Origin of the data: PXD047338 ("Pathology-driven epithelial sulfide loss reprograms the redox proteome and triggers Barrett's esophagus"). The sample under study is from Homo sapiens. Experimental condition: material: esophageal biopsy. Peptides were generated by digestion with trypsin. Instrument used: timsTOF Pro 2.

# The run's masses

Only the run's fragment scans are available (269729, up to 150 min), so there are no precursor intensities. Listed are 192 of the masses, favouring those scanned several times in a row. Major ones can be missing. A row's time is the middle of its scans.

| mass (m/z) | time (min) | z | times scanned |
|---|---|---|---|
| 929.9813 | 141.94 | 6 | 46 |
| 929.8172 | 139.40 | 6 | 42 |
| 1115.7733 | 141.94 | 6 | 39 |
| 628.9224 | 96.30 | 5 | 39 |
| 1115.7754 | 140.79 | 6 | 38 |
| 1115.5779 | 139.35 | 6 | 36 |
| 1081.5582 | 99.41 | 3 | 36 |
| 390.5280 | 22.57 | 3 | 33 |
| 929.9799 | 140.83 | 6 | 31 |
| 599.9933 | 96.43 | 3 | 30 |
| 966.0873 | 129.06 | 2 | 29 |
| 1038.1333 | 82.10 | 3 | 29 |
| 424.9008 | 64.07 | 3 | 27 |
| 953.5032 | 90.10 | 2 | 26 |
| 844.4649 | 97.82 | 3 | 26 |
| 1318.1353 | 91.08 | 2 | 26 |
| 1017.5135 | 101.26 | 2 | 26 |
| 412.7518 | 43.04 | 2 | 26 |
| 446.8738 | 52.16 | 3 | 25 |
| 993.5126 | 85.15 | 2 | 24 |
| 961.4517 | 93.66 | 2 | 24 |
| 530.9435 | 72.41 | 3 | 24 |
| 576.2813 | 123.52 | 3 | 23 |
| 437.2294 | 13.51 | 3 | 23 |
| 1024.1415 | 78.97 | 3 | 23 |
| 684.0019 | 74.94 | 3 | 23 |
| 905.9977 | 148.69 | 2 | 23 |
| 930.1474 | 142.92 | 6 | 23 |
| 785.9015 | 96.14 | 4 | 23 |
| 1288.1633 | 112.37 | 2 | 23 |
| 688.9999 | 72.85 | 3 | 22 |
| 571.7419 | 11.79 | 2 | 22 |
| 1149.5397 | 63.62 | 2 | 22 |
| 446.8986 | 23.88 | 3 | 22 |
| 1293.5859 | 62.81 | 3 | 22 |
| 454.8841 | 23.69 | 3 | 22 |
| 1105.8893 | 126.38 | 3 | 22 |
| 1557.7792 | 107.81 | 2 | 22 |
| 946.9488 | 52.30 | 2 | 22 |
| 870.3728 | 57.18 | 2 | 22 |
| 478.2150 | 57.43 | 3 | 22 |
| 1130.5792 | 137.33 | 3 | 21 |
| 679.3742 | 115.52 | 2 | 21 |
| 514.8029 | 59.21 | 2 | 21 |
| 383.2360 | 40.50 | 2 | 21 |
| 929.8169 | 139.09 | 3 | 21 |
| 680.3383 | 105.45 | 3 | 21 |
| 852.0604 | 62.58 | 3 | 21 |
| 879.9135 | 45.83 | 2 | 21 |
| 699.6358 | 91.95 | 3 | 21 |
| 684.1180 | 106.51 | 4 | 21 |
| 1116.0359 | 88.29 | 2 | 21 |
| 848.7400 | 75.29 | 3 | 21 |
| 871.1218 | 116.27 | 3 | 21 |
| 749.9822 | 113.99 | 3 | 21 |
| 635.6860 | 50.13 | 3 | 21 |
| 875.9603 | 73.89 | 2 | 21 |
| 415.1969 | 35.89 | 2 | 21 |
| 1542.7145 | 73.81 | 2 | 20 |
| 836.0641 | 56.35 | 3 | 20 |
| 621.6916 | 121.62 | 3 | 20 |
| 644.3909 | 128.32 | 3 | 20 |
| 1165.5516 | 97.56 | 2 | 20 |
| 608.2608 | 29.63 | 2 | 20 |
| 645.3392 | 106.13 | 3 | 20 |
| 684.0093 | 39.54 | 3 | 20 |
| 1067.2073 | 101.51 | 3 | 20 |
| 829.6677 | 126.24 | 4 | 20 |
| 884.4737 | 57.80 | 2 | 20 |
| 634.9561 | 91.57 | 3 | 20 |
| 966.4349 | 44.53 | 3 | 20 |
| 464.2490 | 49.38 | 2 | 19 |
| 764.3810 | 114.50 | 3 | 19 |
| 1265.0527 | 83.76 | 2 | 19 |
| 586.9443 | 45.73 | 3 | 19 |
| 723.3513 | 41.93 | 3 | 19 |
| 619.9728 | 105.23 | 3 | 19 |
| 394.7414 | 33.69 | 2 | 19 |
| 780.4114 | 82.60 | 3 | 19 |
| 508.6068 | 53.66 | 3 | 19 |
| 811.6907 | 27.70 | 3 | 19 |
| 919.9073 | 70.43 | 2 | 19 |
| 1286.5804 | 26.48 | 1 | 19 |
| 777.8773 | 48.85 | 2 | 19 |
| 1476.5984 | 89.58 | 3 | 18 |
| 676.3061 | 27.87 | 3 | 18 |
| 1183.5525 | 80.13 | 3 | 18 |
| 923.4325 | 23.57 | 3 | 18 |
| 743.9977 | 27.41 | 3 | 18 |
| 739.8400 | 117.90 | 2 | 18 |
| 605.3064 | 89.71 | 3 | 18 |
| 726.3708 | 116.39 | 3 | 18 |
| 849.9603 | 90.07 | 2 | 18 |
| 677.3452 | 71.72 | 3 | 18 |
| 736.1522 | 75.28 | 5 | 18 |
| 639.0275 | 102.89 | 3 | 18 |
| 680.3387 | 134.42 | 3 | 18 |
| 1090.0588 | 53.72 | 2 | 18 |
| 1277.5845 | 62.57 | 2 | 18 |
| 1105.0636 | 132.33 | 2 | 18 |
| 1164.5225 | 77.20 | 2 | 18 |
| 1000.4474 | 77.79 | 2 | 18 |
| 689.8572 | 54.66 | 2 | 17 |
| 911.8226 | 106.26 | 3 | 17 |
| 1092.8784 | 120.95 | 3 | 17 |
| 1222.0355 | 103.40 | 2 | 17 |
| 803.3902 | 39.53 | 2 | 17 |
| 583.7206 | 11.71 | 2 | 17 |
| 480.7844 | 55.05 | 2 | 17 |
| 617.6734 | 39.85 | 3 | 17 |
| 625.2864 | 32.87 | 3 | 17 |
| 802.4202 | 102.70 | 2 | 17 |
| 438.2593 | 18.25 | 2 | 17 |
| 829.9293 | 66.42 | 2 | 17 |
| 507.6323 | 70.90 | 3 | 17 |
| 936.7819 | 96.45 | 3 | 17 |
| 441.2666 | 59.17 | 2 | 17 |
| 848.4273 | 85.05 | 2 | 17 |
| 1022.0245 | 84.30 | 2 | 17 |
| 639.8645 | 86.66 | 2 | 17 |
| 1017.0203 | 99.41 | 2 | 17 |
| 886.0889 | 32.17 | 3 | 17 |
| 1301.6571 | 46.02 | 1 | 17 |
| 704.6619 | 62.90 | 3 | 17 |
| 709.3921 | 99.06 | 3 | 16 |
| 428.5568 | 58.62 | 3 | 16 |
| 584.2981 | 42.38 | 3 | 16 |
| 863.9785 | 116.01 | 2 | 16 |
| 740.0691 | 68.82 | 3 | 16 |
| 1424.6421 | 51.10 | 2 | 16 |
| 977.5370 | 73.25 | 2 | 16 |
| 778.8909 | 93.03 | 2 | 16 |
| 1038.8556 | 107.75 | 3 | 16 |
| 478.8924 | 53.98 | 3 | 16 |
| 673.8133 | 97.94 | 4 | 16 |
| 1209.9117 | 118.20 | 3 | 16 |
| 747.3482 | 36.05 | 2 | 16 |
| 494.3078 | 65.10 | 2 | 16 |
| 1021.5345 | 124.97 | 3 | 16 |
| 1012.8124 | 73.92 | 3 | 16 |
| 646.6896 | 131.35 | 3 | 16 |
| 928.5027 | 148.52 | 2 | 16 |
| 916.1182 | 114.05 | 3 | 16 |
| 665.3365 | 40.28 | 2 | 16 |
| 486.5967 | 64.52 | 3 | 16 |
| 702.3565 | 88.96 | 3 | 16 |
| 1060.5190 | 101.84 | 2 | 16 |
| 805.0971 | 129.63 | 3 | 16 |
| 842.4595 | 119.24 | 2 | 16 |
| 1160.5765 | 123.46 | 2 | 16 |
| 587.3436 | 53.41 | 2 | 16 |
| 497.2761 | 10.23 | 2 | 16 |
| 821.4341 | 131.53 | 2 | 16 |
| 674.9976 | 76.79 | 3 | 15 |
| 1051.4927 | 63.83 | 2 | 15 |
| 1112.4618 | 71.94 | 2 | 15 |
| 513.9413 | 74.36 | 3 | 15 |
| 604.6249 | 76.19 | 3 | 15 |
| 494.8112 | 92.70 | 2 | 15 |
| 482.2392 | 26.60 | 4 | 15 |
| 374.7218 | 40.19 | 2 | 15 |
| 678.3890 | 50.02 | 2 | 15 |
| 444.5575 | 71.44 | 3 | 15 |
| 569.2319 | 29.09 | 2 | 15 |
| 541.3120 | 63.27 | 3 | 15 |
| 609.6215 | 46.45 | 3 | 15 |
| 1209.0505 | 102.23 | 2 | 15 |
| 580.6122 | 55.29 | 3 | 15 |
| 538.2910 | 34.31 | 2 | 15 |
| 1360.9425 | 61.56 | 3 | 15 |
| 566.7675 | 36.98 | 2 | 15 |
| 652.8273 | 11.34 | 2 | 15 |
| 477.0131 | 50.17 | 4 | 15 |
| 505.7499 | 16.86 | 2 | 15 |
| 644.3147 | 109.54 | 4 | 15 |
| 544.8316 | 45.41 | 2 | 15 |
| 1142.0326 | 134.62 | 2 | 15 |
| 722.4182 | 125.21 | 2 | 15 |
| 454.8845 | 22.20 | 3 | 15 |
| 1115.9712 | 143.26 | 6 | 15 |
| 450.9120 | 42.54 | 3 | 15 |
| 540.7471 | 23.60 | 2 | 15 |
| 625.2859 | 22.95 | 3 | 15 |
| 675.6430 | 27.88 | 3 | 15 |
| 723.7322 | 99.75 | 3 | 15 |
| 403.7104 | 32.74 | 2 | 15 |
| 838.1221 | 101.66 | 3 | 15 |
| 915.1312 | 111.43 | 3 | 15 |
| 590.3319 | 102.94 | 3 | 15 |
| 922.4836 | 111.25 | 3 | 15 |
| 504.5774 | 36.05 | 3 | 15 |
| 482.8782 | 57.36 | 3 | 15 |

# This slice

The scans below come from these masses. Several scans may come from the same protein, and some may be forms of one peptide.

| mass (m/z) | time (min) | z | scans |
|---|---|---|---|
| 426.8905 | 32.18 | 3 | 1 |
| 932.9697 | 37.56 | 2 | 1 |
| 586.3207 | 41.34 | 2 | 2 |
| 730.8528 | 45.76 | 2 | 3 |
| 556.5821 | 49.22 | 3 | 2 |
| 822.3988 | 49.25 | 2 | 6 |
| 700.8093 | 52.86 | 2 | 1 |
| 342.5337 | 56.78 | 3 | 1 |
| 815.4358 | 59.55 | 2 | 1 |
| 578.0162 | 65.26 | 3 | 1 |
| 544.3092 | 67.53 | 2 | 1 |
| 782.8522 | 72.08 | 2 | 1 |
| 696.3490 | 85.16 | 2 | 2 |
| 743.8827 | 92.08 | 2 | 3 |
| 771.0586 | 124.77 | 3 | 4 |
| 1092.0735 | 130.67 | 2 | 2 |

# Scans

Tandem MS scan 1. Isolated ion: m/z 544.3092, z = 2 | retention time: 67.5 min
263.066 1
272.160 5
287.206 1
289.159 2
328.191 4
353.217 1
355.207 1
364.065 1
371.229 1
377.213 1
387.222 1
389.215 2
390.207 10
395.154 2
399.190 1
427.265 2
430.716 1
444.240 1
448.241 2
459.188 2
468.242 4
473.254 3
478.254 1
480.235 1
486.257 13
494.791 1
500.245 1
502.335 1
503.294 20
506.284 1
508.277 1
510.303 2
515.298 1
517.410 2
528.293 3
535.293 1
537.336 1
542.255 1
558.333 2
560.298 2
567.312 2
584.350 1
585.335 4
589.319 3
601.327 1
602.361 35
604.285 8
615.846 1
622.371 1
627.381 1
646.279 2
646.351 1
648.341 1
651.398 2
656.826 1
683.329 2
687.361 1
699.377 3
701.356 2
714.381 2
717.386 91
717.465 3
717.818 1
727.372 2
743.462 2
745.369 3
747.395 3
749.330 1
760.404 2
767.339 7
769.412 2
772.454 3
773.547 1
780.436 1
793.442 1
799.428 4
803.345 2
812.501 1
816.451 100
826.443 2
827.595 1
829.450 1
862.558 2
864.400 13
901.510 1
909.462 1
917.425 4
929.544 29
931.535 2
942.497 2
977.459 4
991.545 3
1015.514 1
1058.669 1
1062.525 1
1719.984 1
Peaks accounted for:
  289.159 y2
  390.207 y3
  503.294 y4
  602.361 y5
  717.386 y6
  816.451 y7
  929.544 y8
  272.160 b3
  371.229 b4
  486.257 b5
  585.335 b6
  584.350 y5-H2O
  699.377 y6-H2O
  799.428 y7-NH3
  353.217 b4-H2O
  468.242 b5-H2O
  567.312 b6-H2O
  535.293 parent-H2O++
First choice: SAIVDVLTNR 0.99
Protein: Annexin A9 (ANXA9, O76027)

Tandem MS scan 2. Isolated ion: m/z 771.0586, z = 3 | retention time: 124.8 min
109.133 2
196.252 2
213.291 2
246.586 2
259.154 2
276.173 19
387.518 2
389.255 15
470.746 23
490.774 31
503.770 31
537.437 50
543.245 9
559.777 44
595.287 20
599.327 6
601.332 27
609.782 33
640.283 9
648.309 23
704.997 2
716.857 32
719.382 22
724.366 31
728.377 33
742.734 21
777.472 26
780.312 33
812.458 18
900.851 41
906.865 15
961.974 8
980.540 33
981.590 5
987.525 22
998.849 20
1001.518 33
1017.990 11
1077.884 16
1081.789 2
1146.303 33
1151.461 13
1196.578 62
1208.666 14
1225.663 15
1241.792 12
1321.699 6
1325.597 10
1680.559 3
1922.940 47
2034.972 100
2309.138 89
Peaks accounted for: none made
First choice: none found

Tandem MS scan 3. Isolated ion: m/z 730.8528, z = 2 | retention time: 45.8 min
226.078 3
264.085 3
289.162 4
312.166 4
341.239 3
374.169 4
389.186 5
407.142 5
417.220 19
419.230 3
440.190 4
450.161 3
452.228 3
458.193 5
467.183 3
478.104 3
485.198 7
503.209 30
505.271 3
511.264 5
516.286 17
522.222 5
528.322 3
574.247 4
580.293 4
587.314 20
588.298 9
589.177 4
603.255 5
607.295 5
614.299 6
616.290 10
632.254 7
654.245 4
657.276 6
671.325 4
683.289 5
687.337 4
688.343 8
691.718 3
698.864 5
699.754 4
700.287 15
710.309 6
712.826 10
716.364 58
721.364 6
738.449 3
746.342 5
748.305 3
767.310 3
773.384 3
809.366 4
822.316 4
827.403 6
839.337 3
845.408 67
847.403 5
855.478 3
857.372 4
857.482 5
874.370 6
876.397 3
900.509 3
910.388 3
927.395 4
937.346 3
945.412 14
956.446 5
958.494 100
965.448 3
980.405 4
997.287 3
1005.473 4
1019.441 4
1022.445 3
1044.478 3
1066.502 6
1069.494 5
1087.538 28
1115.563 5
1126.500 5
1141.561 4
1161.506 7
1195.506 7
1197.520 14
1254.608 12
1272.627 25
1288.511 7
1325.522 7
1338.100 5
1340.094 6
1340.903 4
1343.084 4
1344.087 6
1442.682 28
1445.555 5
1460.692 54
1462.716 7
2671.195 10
Peaks accounted for:
  289.162 y2
  417.220 y3
  516.286 y4
  716.364 y6
  845.408 y7
  958.494 y8
  1087.538 y9
  1272.627 y11
  687.337 y12++
  374.169 b4
  503.209 b5
  616.290 b6
  874.370 b8
  945.412 b9
  1044.478 b10
  827.403 y7-H2O
  1254.608 y11-H2O
  485.198 b5-H2O
  927.395 b9-H2O
  588.298 a6
  1460.692 parent
First choice: STGQELEEAVQNR 0.99
Protein: Annexin A9 (ANXA9, O76027)

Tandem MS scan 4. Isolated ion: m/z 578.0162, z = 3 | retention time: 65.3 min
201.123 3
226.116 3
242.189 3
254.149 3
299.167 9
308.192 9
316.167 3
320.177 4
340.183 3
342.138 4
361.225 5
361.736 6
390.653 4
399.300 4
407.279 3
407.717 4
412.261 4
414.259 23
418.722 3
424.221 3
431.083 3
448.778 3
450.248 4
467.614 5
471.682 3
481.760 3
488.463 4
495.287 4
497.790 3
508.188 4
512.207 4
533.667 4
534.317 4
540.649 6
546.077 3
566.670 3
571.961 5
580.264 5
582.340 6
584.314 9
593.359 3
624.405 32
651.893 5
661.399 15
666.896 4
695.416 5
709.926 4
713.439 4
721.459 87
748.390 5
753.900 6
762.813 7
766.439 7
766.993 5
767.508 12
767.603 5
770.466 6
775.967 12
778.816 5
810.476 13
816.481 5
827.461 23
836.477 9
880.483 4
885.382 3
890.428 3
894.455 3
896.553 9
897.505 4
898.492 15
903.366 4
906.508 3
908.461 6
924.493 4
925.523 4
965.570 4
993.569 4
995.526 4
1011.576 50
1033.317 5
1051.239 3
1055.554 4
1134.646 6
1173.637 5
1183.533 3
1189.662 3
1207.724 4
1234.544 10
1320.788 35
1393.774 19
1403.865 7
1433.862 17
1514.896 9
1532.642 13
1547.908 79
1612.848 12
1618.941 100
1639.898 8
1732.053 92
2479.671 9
Peaks accounted for:
  624.405 y6
  721.459 y7
  836.477 y8
  1320.788 y12
  1433.862 y13
  1547.908 y14
  1618.941 y15
  299.167 b3
  412.261 b4
  896.553 b8
  448.778 b8++
  1011.576 b9
  1514.896 b14
  201.123 y2-NH3
  651.893 y12-H2O++
  993.569 b9-H2O
  497.790 b9-NH3++
First choice: IANILKDKDPPIPVAK 0.99
Protein: Protein disulfide-isomerase A4 (PDIA4, P13667)

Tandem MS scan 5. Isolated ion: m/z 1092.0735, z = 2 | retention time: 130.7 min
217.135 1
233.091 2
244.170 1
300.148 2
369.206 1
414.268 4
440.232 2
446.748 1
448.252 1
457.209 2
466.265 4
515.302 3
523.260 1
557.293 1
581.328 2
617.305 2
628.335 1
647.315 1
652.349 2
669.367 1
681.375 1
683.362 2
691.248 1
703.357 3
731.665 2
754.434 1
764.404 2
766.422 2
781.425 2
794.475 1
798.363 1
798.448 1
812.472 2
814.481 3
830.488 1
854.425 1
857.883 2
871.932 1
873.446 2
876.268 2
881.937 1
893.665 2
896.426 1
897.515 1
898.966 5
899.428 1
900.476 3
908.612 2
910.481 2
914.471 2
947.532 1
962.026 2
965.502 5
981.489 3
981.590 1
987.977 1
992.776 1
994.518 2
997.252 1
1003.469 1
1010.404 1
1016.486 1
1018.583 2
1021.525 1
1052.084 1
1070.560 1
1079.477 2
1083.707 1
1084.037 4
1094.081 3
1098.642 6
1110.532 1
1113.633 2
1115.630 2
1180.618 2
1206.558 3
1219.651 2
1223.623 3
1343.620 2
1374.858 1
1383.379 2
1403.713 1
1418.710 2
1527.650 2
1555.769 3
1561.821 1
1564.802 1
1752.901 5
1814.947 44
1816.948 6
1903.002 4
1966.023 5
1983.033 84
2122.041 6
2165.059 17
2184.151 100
Peaks accounted for: none made
First choice: no reliable match

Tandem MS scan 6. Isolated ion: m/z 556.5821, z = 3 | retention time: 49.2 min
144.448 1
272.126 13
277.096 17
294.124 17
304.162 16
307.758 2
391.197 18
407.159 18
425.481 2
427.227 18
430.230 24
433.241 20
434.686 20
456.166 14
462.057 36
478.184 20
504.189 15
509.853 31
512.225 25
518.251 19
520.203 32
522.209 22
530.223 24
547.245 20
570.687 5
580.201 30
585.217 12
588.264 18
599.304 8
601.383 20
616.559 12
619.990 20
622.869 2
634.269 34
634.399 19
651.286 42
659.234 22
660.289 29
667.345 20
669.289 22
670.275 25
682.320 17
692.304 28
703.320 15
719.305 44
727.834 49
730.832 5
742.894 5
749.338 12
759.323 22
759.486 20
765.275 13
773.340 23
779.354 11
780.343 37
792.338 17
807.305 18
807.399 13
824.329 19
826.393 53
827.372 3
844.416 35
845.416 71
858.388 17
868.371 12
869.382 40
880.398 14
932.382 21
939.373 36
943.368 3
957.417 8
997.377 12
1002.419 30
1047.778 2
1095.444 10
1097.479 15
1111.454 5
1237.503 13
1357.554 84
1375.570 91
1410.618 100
Peaks accounted for:
  304.162 y2
  547.245 y4
  634.269 y5
  844.416 y7
  1111.454 y9
  727.834 y12++
  824.329 b7
  530.223 y4-NH3
  826.393 y7-H2O
  719.305 y12-NH3++
  807.305 b7-NH3
First choice: NVTELNEPLSNEER with an aluminium ion in place of three protons (+23.958 Da) (unlocalised) 0.40
Protein: 14-3-3 protein gamma (YWHAG, P61981), if the peptide is right

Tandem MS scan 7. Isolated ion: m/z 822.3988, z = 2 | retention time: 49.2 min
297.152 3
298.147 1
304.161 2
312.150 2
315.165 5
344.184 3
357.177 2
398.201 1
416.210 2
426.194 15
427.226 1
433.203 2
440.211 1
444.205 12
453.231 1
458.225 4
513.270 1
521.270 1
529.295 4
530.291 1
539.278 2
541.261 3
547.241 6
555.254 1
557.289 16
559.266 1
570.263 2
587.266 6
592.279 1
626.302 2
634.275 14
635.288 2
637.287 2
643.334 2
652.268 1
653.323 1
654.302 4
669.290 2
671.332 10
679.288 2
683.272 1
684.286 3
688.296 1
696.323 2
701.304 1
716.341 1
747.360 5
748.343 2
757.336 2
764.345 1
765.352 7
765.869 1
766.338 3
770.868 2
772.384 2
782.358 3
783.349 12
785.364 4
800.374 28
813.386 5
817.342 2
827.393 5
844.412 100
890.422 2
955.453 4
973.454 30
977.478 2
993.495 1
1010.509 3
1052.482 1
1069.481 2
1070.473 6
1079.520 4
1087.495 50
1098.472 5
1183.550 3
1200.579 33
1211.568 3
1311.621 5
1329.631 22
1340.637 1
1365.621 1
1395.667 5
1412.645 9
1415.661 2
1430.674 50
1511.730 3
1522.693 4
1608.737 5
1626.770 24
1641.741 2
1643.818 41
Peaks accounted for:
  304.161 y2
  433.203 y3
  547.241 y4
  634.275 y5
  747.360 y6
  844.412 y7
  973.454 y8
  1087.495 y9
  1200.579 y10
  1329.631 y11
  1430.674 y12
  315.165 b3
  444.205 b4
  557.289 b5
  671.332 b6
  800.374 b7
  1010.509 b9
  1340.637 b12
  827.393 y7-NH3
  1069.481 y9-H2O
  1070.473 y9-NH3
  1183.550 y10-NH3
  592.279 y10-NH3++
  1311.621 y11-H2O
  1412.645 y12-H2O
  1511.730 y13-H2O
  297.152 b3-H2O
  426.194 b4-H2O
  539.278 b5-H2O
  653.323 b6-H2O
  654.302 b6-NH3
  782.358 b7-H2O
  783.349 b7-NH3
  416.210 a4
  529.295 a5
  643.334 a6
  772.384 a7
  813.386 parent-H2O++
  357.177 int ELN
  458.225 int TELN
  541.261 int PLSNE
First choice: NVTELNEPLSNEER 0.99
Protein: 14-3-3 protein gamma (YWHAG, P61981)

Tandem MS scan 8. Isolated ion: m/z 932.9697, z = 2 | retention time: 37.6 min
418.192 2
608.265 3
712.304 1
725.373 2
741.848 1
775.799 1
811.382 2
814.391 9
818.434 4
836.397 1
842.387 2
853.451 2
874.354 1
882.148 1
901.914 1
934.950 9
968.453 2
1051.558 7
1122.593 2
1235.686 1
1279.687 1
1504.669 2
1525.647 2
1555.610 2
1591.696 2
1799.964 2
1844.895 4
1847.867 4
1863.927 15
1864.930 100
Peaks accounted for:
  853.451 y8
  1051.558 y10
  1122.593 y11
  1235.686 y12
  418.192 b4
  814.391 b8
  1864.930 parent
First choice: SDKSPDLAPTPAPQSTPR 0.90
Protein: Eukaryotic translation initiation factor 2A (EIF2A, Q9BY44)

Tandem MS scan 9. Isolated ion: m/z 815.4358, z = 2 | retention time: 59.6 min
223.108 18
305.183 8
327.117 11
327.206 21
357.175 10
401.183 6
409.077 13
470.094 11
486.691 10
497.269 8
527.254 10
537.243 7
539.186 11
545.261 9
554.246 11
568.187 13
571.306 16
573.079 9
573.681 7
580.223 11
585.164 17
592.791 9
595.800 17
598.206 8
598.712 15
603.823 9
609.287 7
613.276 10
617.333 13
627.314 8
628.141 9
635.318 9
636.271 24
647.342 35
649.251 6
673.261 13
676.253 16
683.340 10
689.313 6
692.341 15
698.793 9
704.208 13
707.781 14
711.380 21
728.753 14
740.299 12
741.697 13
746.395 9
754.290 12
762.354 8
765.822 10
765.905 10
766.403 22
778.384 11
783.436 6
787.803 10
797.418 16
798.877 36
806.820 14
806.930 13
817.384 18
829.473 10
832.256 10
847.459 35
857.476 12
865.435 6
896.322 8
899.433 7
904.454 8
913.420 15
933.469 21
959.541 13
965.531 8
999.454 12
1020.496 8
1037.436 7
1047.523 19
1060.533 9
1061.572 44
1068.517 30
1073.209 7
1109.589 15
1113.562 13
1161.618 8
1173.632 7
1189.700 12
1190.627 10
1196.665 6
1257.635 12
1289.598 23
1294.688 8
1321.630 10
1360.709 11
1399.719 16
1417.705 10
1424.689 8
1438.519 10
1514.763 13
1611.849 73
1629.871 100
Peaks accounted for:
  305.183 y3
  647.342 y6
  746.395 y7
  847.459 y8
  1061.572 y10
  1360.709 y13
  1417.705 y14
  765.905 y15++
  327.206 b4
  783.436 b8
  1196.665 b12
  1399.719 y14-H2O
  766.403 b8-NH3
  965.531 b10-H2O
  806.930 parent-NH3++
First choice: VLGGNQTLTVNVEGTK 0.99
Protein: Nucleoporin p54 (NUP54, Q7Z3B4)

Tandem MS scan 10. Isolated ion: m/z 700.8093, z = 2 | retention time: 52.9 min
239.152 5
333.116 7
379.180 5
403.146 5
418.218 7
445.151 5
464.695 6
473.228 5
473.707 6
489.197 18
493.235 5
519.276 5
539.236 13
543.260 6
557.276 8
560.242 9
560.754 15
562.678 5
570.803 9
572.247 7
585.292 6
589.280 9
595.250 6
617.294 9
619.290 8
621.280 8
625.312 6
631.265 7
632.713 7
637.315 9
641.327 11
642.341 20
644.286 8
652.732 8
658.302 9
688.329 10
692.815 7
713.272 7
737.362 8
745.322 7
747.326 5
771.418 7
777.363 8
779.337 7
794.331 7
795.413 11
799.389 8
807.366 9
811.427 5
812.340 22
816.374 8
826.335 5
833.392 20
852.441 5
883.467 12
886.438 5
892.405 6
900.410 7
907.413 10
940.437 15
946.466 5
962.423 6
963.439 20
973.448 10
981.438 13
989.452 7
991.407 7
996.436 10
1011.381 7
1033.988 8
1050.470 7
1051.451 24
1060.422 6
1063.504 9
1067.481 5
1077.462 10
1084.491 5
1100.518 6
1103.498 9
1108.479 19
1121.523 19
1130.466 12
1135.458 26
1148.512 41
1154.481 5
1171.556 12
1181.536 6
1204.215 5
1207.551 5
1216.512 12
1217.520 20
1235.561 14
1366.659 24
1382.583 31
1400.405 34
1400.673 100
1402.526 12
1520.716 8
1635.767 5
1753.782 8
Peaks accounted for:
  812.340 y7
  940.437 y8
  589.280 b5
  833.392 b7
  962.423 b8
  1077.462 b9
  539.236 b9++
  1148.512 b10
  794.331 y7-H2O
  1050.470 y9-H2O
  572.247 b5-NH3
  816.374 b7-NH3
  1060.422 b9-NH3
  1217.520 b11-H2O
First choice: GQM(+15.99)QKPFEDASF 0.99
Protein: Peptidyl-prolyl cis-trans isomerase NIMA-interacting 1 (PIN1, Q13526)

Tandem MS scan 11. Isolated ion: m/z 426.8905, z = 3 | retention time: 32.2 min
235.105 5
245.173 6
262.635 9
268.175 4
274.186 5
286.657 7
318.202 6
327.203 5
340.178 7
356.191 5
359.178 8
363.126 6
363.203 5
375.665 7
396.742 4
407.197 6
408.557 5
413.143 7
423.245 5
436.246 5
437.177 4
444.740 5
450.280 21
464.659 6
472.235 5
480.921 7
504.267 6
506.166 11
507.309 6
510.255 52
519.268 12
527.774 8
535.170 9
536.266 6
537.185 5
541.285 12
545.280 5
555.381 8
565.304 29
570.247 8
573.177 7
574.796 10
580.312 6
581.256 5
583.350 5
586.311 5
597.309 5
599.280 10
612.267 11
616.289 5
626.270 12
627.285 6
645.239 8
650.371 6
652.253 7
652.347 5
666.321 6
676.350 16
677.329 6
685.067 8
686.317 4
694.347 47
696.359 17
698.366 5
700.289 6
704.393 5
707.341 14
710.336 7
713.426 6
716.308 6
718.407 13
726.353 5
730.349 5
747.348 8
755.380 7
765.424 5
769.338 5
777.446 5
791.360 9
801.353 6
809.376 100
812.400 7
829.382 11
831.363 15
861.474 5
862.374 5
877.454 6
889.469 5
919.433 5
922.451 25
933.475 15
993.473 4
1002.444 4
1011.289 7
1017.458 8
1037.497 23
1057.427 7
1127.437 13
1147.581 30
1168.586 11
Peaks accounted for:
  450.280 y3
  565.304 y4
  694.347 y5
  809.376 y6
  922.451 y7
  1037.497 y8
  829.382 b7
  676.350 y5-H2O
  677.329 y5-NH3
  791.360 y6-H2O
  1147.581 y9-H2O
  340.178 b3-NH3
  696.359 b6-H2O
  472.235 int KDID
First choice: LKDIDEDFKR 0.99
Protein: Atlastin-2 (ATL2, Q8NHH9)

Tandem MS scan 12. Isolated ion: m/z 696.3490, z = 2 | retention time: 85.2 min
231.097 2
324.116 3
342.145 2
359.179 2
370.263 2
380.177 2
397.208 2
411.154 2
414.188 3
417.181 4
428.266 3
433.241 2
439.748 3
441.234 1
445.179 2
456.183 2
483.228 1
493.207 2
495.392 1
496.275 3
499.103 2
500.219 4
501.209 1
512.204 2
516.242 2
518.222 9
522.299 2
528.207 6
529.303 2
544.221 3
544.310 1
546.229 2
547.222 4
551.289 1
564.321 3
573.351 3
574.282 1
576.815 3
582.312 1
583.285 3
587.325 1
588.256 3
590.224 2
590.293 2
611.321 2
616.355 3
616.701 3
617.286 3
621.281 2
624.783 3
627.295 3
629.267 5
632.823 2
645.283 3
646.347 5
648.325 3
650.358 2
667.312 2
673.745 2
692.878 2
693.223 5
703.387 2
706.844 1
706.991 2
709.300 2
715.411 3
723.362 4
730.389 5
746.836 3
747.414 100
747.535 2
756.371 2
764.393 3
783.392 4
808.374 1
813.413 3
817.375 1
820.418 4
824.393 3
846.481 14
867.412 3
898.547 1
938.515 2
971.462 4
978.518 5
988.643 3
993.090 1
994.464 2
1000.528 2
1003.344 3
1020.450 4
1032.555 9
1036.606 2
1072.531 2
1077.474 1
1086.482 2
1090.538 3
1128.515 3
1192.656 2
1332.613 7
Peaks accounted for:
  551.289 y4
  650.358 y5
  747.414 y6
  846.481 y7
  1032.555 y8
  645.283 b5
  730.389 y6-NH3
  528.207 b4-H2O
  231.097 a2
  617.286 a5
  516.242 int ETWV
First choice: EETWVPVFTQR 0.99
Protein: Annexin A9 (ANXA9, O76027)

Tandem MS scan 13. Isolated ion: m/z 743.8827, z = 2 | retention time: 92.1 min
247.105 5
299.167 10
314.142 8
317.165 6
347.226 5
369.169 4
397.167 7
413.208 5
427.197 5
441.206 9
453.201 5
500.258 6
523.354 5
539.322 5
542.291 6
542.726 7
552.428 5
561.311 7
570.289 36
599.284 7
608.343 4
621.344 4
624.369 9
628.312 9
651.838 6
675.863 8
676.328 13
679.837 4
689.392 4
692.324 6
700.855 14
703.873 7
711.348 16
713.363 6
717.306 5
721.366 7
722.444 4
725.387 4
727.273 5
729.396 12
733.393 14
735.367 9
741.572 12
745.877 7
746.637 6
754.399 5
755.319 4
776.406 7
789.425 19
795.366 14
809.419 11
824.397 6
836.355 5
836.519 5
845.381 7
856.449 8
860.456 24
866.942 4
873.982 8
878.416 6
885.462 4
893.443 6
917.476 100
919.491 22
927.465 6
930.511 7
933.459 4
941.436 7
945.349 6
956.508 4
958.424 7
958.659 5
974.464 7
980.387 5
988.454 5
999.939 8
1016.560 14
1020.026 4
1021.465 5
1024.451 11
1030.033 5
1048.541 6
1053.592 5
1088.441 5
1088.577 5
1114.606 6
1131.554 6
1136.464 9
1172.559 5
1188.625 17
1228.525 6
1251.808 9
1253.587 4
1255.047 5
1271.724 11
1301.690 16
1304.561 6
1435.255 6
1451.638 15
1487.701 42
Peaks accounted for:
  561.311 y4
  676.328 y5
  789.425 y6
  860.456 y7
  917.476 y8
  1016.560 y9
  1131.554 y10
  1301.690 y12
  299.167 b3
  570.289 b6
  500.258 y9-NH3++
  453.201 b5-H2O
  542.291 a6
  735.367 parent-NH3++
First choice: GQLGDVGALDTVWR 0.99
Protein: Tyrosine-protein phosphatase non-receptor type 23 (PTPN23, Q9H3S7)

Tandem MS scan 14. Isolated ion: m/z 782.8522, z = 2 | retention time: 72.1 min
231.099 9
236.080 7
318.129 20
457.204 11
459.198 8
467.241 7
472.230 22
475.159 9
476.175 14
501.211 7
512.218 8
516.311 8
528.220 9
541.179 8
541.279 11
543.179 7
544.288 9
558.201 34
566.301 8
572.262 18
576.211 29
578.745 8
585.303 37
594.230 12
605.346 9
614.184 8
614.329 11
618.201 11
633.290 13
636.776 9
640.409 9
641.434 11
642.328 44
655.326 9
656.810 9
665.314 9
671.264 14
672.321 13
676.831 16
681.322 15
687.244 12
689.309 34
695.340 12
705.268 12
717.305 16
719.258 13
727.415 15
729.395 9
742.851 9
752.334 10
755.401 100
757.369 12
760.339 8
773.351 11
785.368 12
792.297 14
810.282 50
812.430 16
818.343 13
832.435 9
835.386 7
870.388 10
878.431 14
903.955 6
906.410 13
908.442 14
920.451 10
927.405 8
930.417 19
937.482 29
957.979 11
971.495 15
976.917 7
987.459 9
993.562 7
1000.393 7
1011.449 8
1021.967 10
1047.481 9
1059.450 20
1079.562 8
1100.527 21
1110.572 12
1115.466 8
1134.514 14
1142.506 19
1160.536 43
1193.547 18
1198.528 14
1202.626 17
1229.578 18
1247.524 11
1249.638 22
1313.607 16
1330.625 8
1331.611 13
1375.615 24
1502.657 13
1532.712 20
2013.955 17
Peaks accounted for:
  594.230 y5
  642.328 b6
  755.401 b7
  971.495 b9
  1100.527 b10
  1229.578 b11
  1330.625 b12
  318.129 y3-H2O
  576.211 y5-H2O
  705.268 y6-H2O
  792.297 y7-H2O
  512.218 b5-NH3
  1313.607 b12-NH3
  727.415 a7
First choice: GIPNM(+15.99)LLSEEETES 0.90
Protein: Multifunctional methyltransferase subunit TRM112-like protein (TRMT112, Q9UI30)

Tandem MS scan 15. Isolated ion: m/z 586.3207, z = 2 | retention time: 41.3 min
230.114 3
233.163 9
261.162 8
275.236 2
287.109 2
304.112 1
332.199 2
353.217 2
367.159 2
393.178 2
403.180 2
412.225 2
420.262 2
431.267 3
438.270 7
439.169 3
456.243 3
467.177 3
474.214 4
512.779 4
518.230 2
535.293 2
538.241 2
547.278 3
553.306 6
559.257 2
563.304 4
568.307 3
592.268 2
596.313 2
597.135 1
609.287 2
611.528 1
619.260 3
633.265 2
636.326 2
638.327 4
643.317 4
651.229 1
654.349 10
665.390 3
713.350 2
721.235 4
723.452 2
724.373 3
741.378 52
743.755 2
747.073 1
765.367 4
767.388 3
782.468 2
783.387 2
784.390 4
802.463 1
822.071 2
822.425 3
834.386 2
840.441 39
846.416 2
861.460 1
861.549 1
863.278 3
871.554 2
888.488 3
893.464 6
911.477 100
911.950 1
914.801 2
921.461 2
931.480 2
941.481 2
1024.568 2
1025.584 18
Peaks accounted for:
  438.270 y3
  553.306 y4
  654.349 y5
  741.378 y6
  840.441 y7
  911.477 y8
  456.243 y8++
  1024.568 y9
  512.779 y9++
  261.162 b2
  332.199 b3
  431.267 b4
  420.262 y3-H2O
  535.293 y4-H2O
  636.326 y5-H2O
  822.425 y7-H2O
  893.464 y8-H2O
  233.163 a2
  304.112 int STD
  403.180 int VSTD
  467.177 int STDY
First choice: FLAVSTDYKK 0.99
Protein: NADH dehydrogenase [ubiquinone] 1 alpha subcomplex subunit 4-like 2 (NDUFA4L2, Q9NRX3)

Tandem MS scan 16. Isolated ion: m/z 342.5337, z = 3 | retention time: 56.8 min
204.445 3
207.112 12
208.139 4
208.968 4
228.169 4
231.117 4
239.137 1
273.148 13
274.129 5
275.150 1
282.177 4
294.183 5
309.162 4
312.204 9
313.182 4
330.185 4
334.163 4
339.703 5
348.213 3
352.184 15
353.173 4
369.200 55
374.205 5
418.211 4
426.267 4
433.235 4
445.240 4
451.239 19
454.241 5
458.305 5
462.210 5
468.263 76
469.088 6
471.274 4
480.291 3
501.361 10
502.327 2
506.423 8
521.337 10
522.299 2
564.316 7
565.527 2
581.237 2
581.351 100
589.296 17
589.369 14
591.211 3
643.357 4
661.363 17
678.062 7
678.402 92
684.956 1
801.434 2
Peaks accounted for:
  369.200 y3
  468.263 y4
  581.351 y5
  678.402 y6
  339.703 y6++
  445.240 b4
  451.239 y4-NH3
  564.316 y5-NH3
  661.363 y6-NH3
  330.185 b3-H2O
  207.112 a2
  282.177 int ALP
First choice: YALPLVGHR 0.99
Protein: Protein disulfide-isomerase A4 (PDIA4, P13667)

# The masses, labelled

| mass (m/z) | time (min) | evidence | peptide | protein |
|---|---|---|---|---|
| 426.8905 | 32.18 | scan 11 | LKDIDEDFKR | ATL2 |
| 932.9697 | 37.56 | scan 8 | SDKSPDLAPTPAPQSTPR | EIF2A |
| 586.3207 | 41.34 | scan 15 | FLAVSTDYKK | NDUFA4L2 |
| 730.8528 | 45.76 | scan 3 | STGQELEEAVQNR | ANXA9 |
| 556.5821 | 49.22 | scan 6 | NVTELNEPLSNEER with an aluminium ion in place of three protons (+23.958 Da); the site is not settled (only a guess) | YWHAG, if the peptide is right |
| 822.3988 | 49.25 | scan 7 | NVTELNEPLSNEER | YWHAG |
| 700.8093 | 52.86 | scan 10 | GQM(+15.99)QKPFEDASF | PIN1 |
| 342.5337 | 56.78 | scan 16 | YALPLVGHR | PDIA4 |
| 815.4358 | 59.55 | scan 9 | VLGGNQTLTVNVEGTK | NUP54 |
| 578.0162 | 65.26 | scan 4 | IANILKDKDPPIPVAK | PDIA4 |
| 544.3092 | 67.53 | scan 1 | SAIVDVLTNR | ANXA9 |
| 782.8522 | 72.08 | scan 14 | GIPNM(+15.99)LLSEEETES | TRMT112 |
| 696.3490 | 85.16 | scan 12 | EETWVPVFTQR | ANXA9 |
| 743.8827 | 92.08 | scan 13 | GQLGDVGALDTVWR | PTPN23 |
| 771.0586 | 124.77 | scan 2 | no label | - |
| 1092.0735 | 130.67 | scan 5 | no label | - |

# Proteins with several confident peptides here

- Scans 1, 3 and 12: 3 peptides of Annexin A9 (ANXA9, O76027). These scans cover residues 62-71, 215-225 and 240-252 of its 345 residues.
- Scans 4 and 16: 2 peptides of Protein disulfide-isomerase A4 (PDIA4, P13667). These scans cover residues 104-119 and 392-400 of its 645 residues.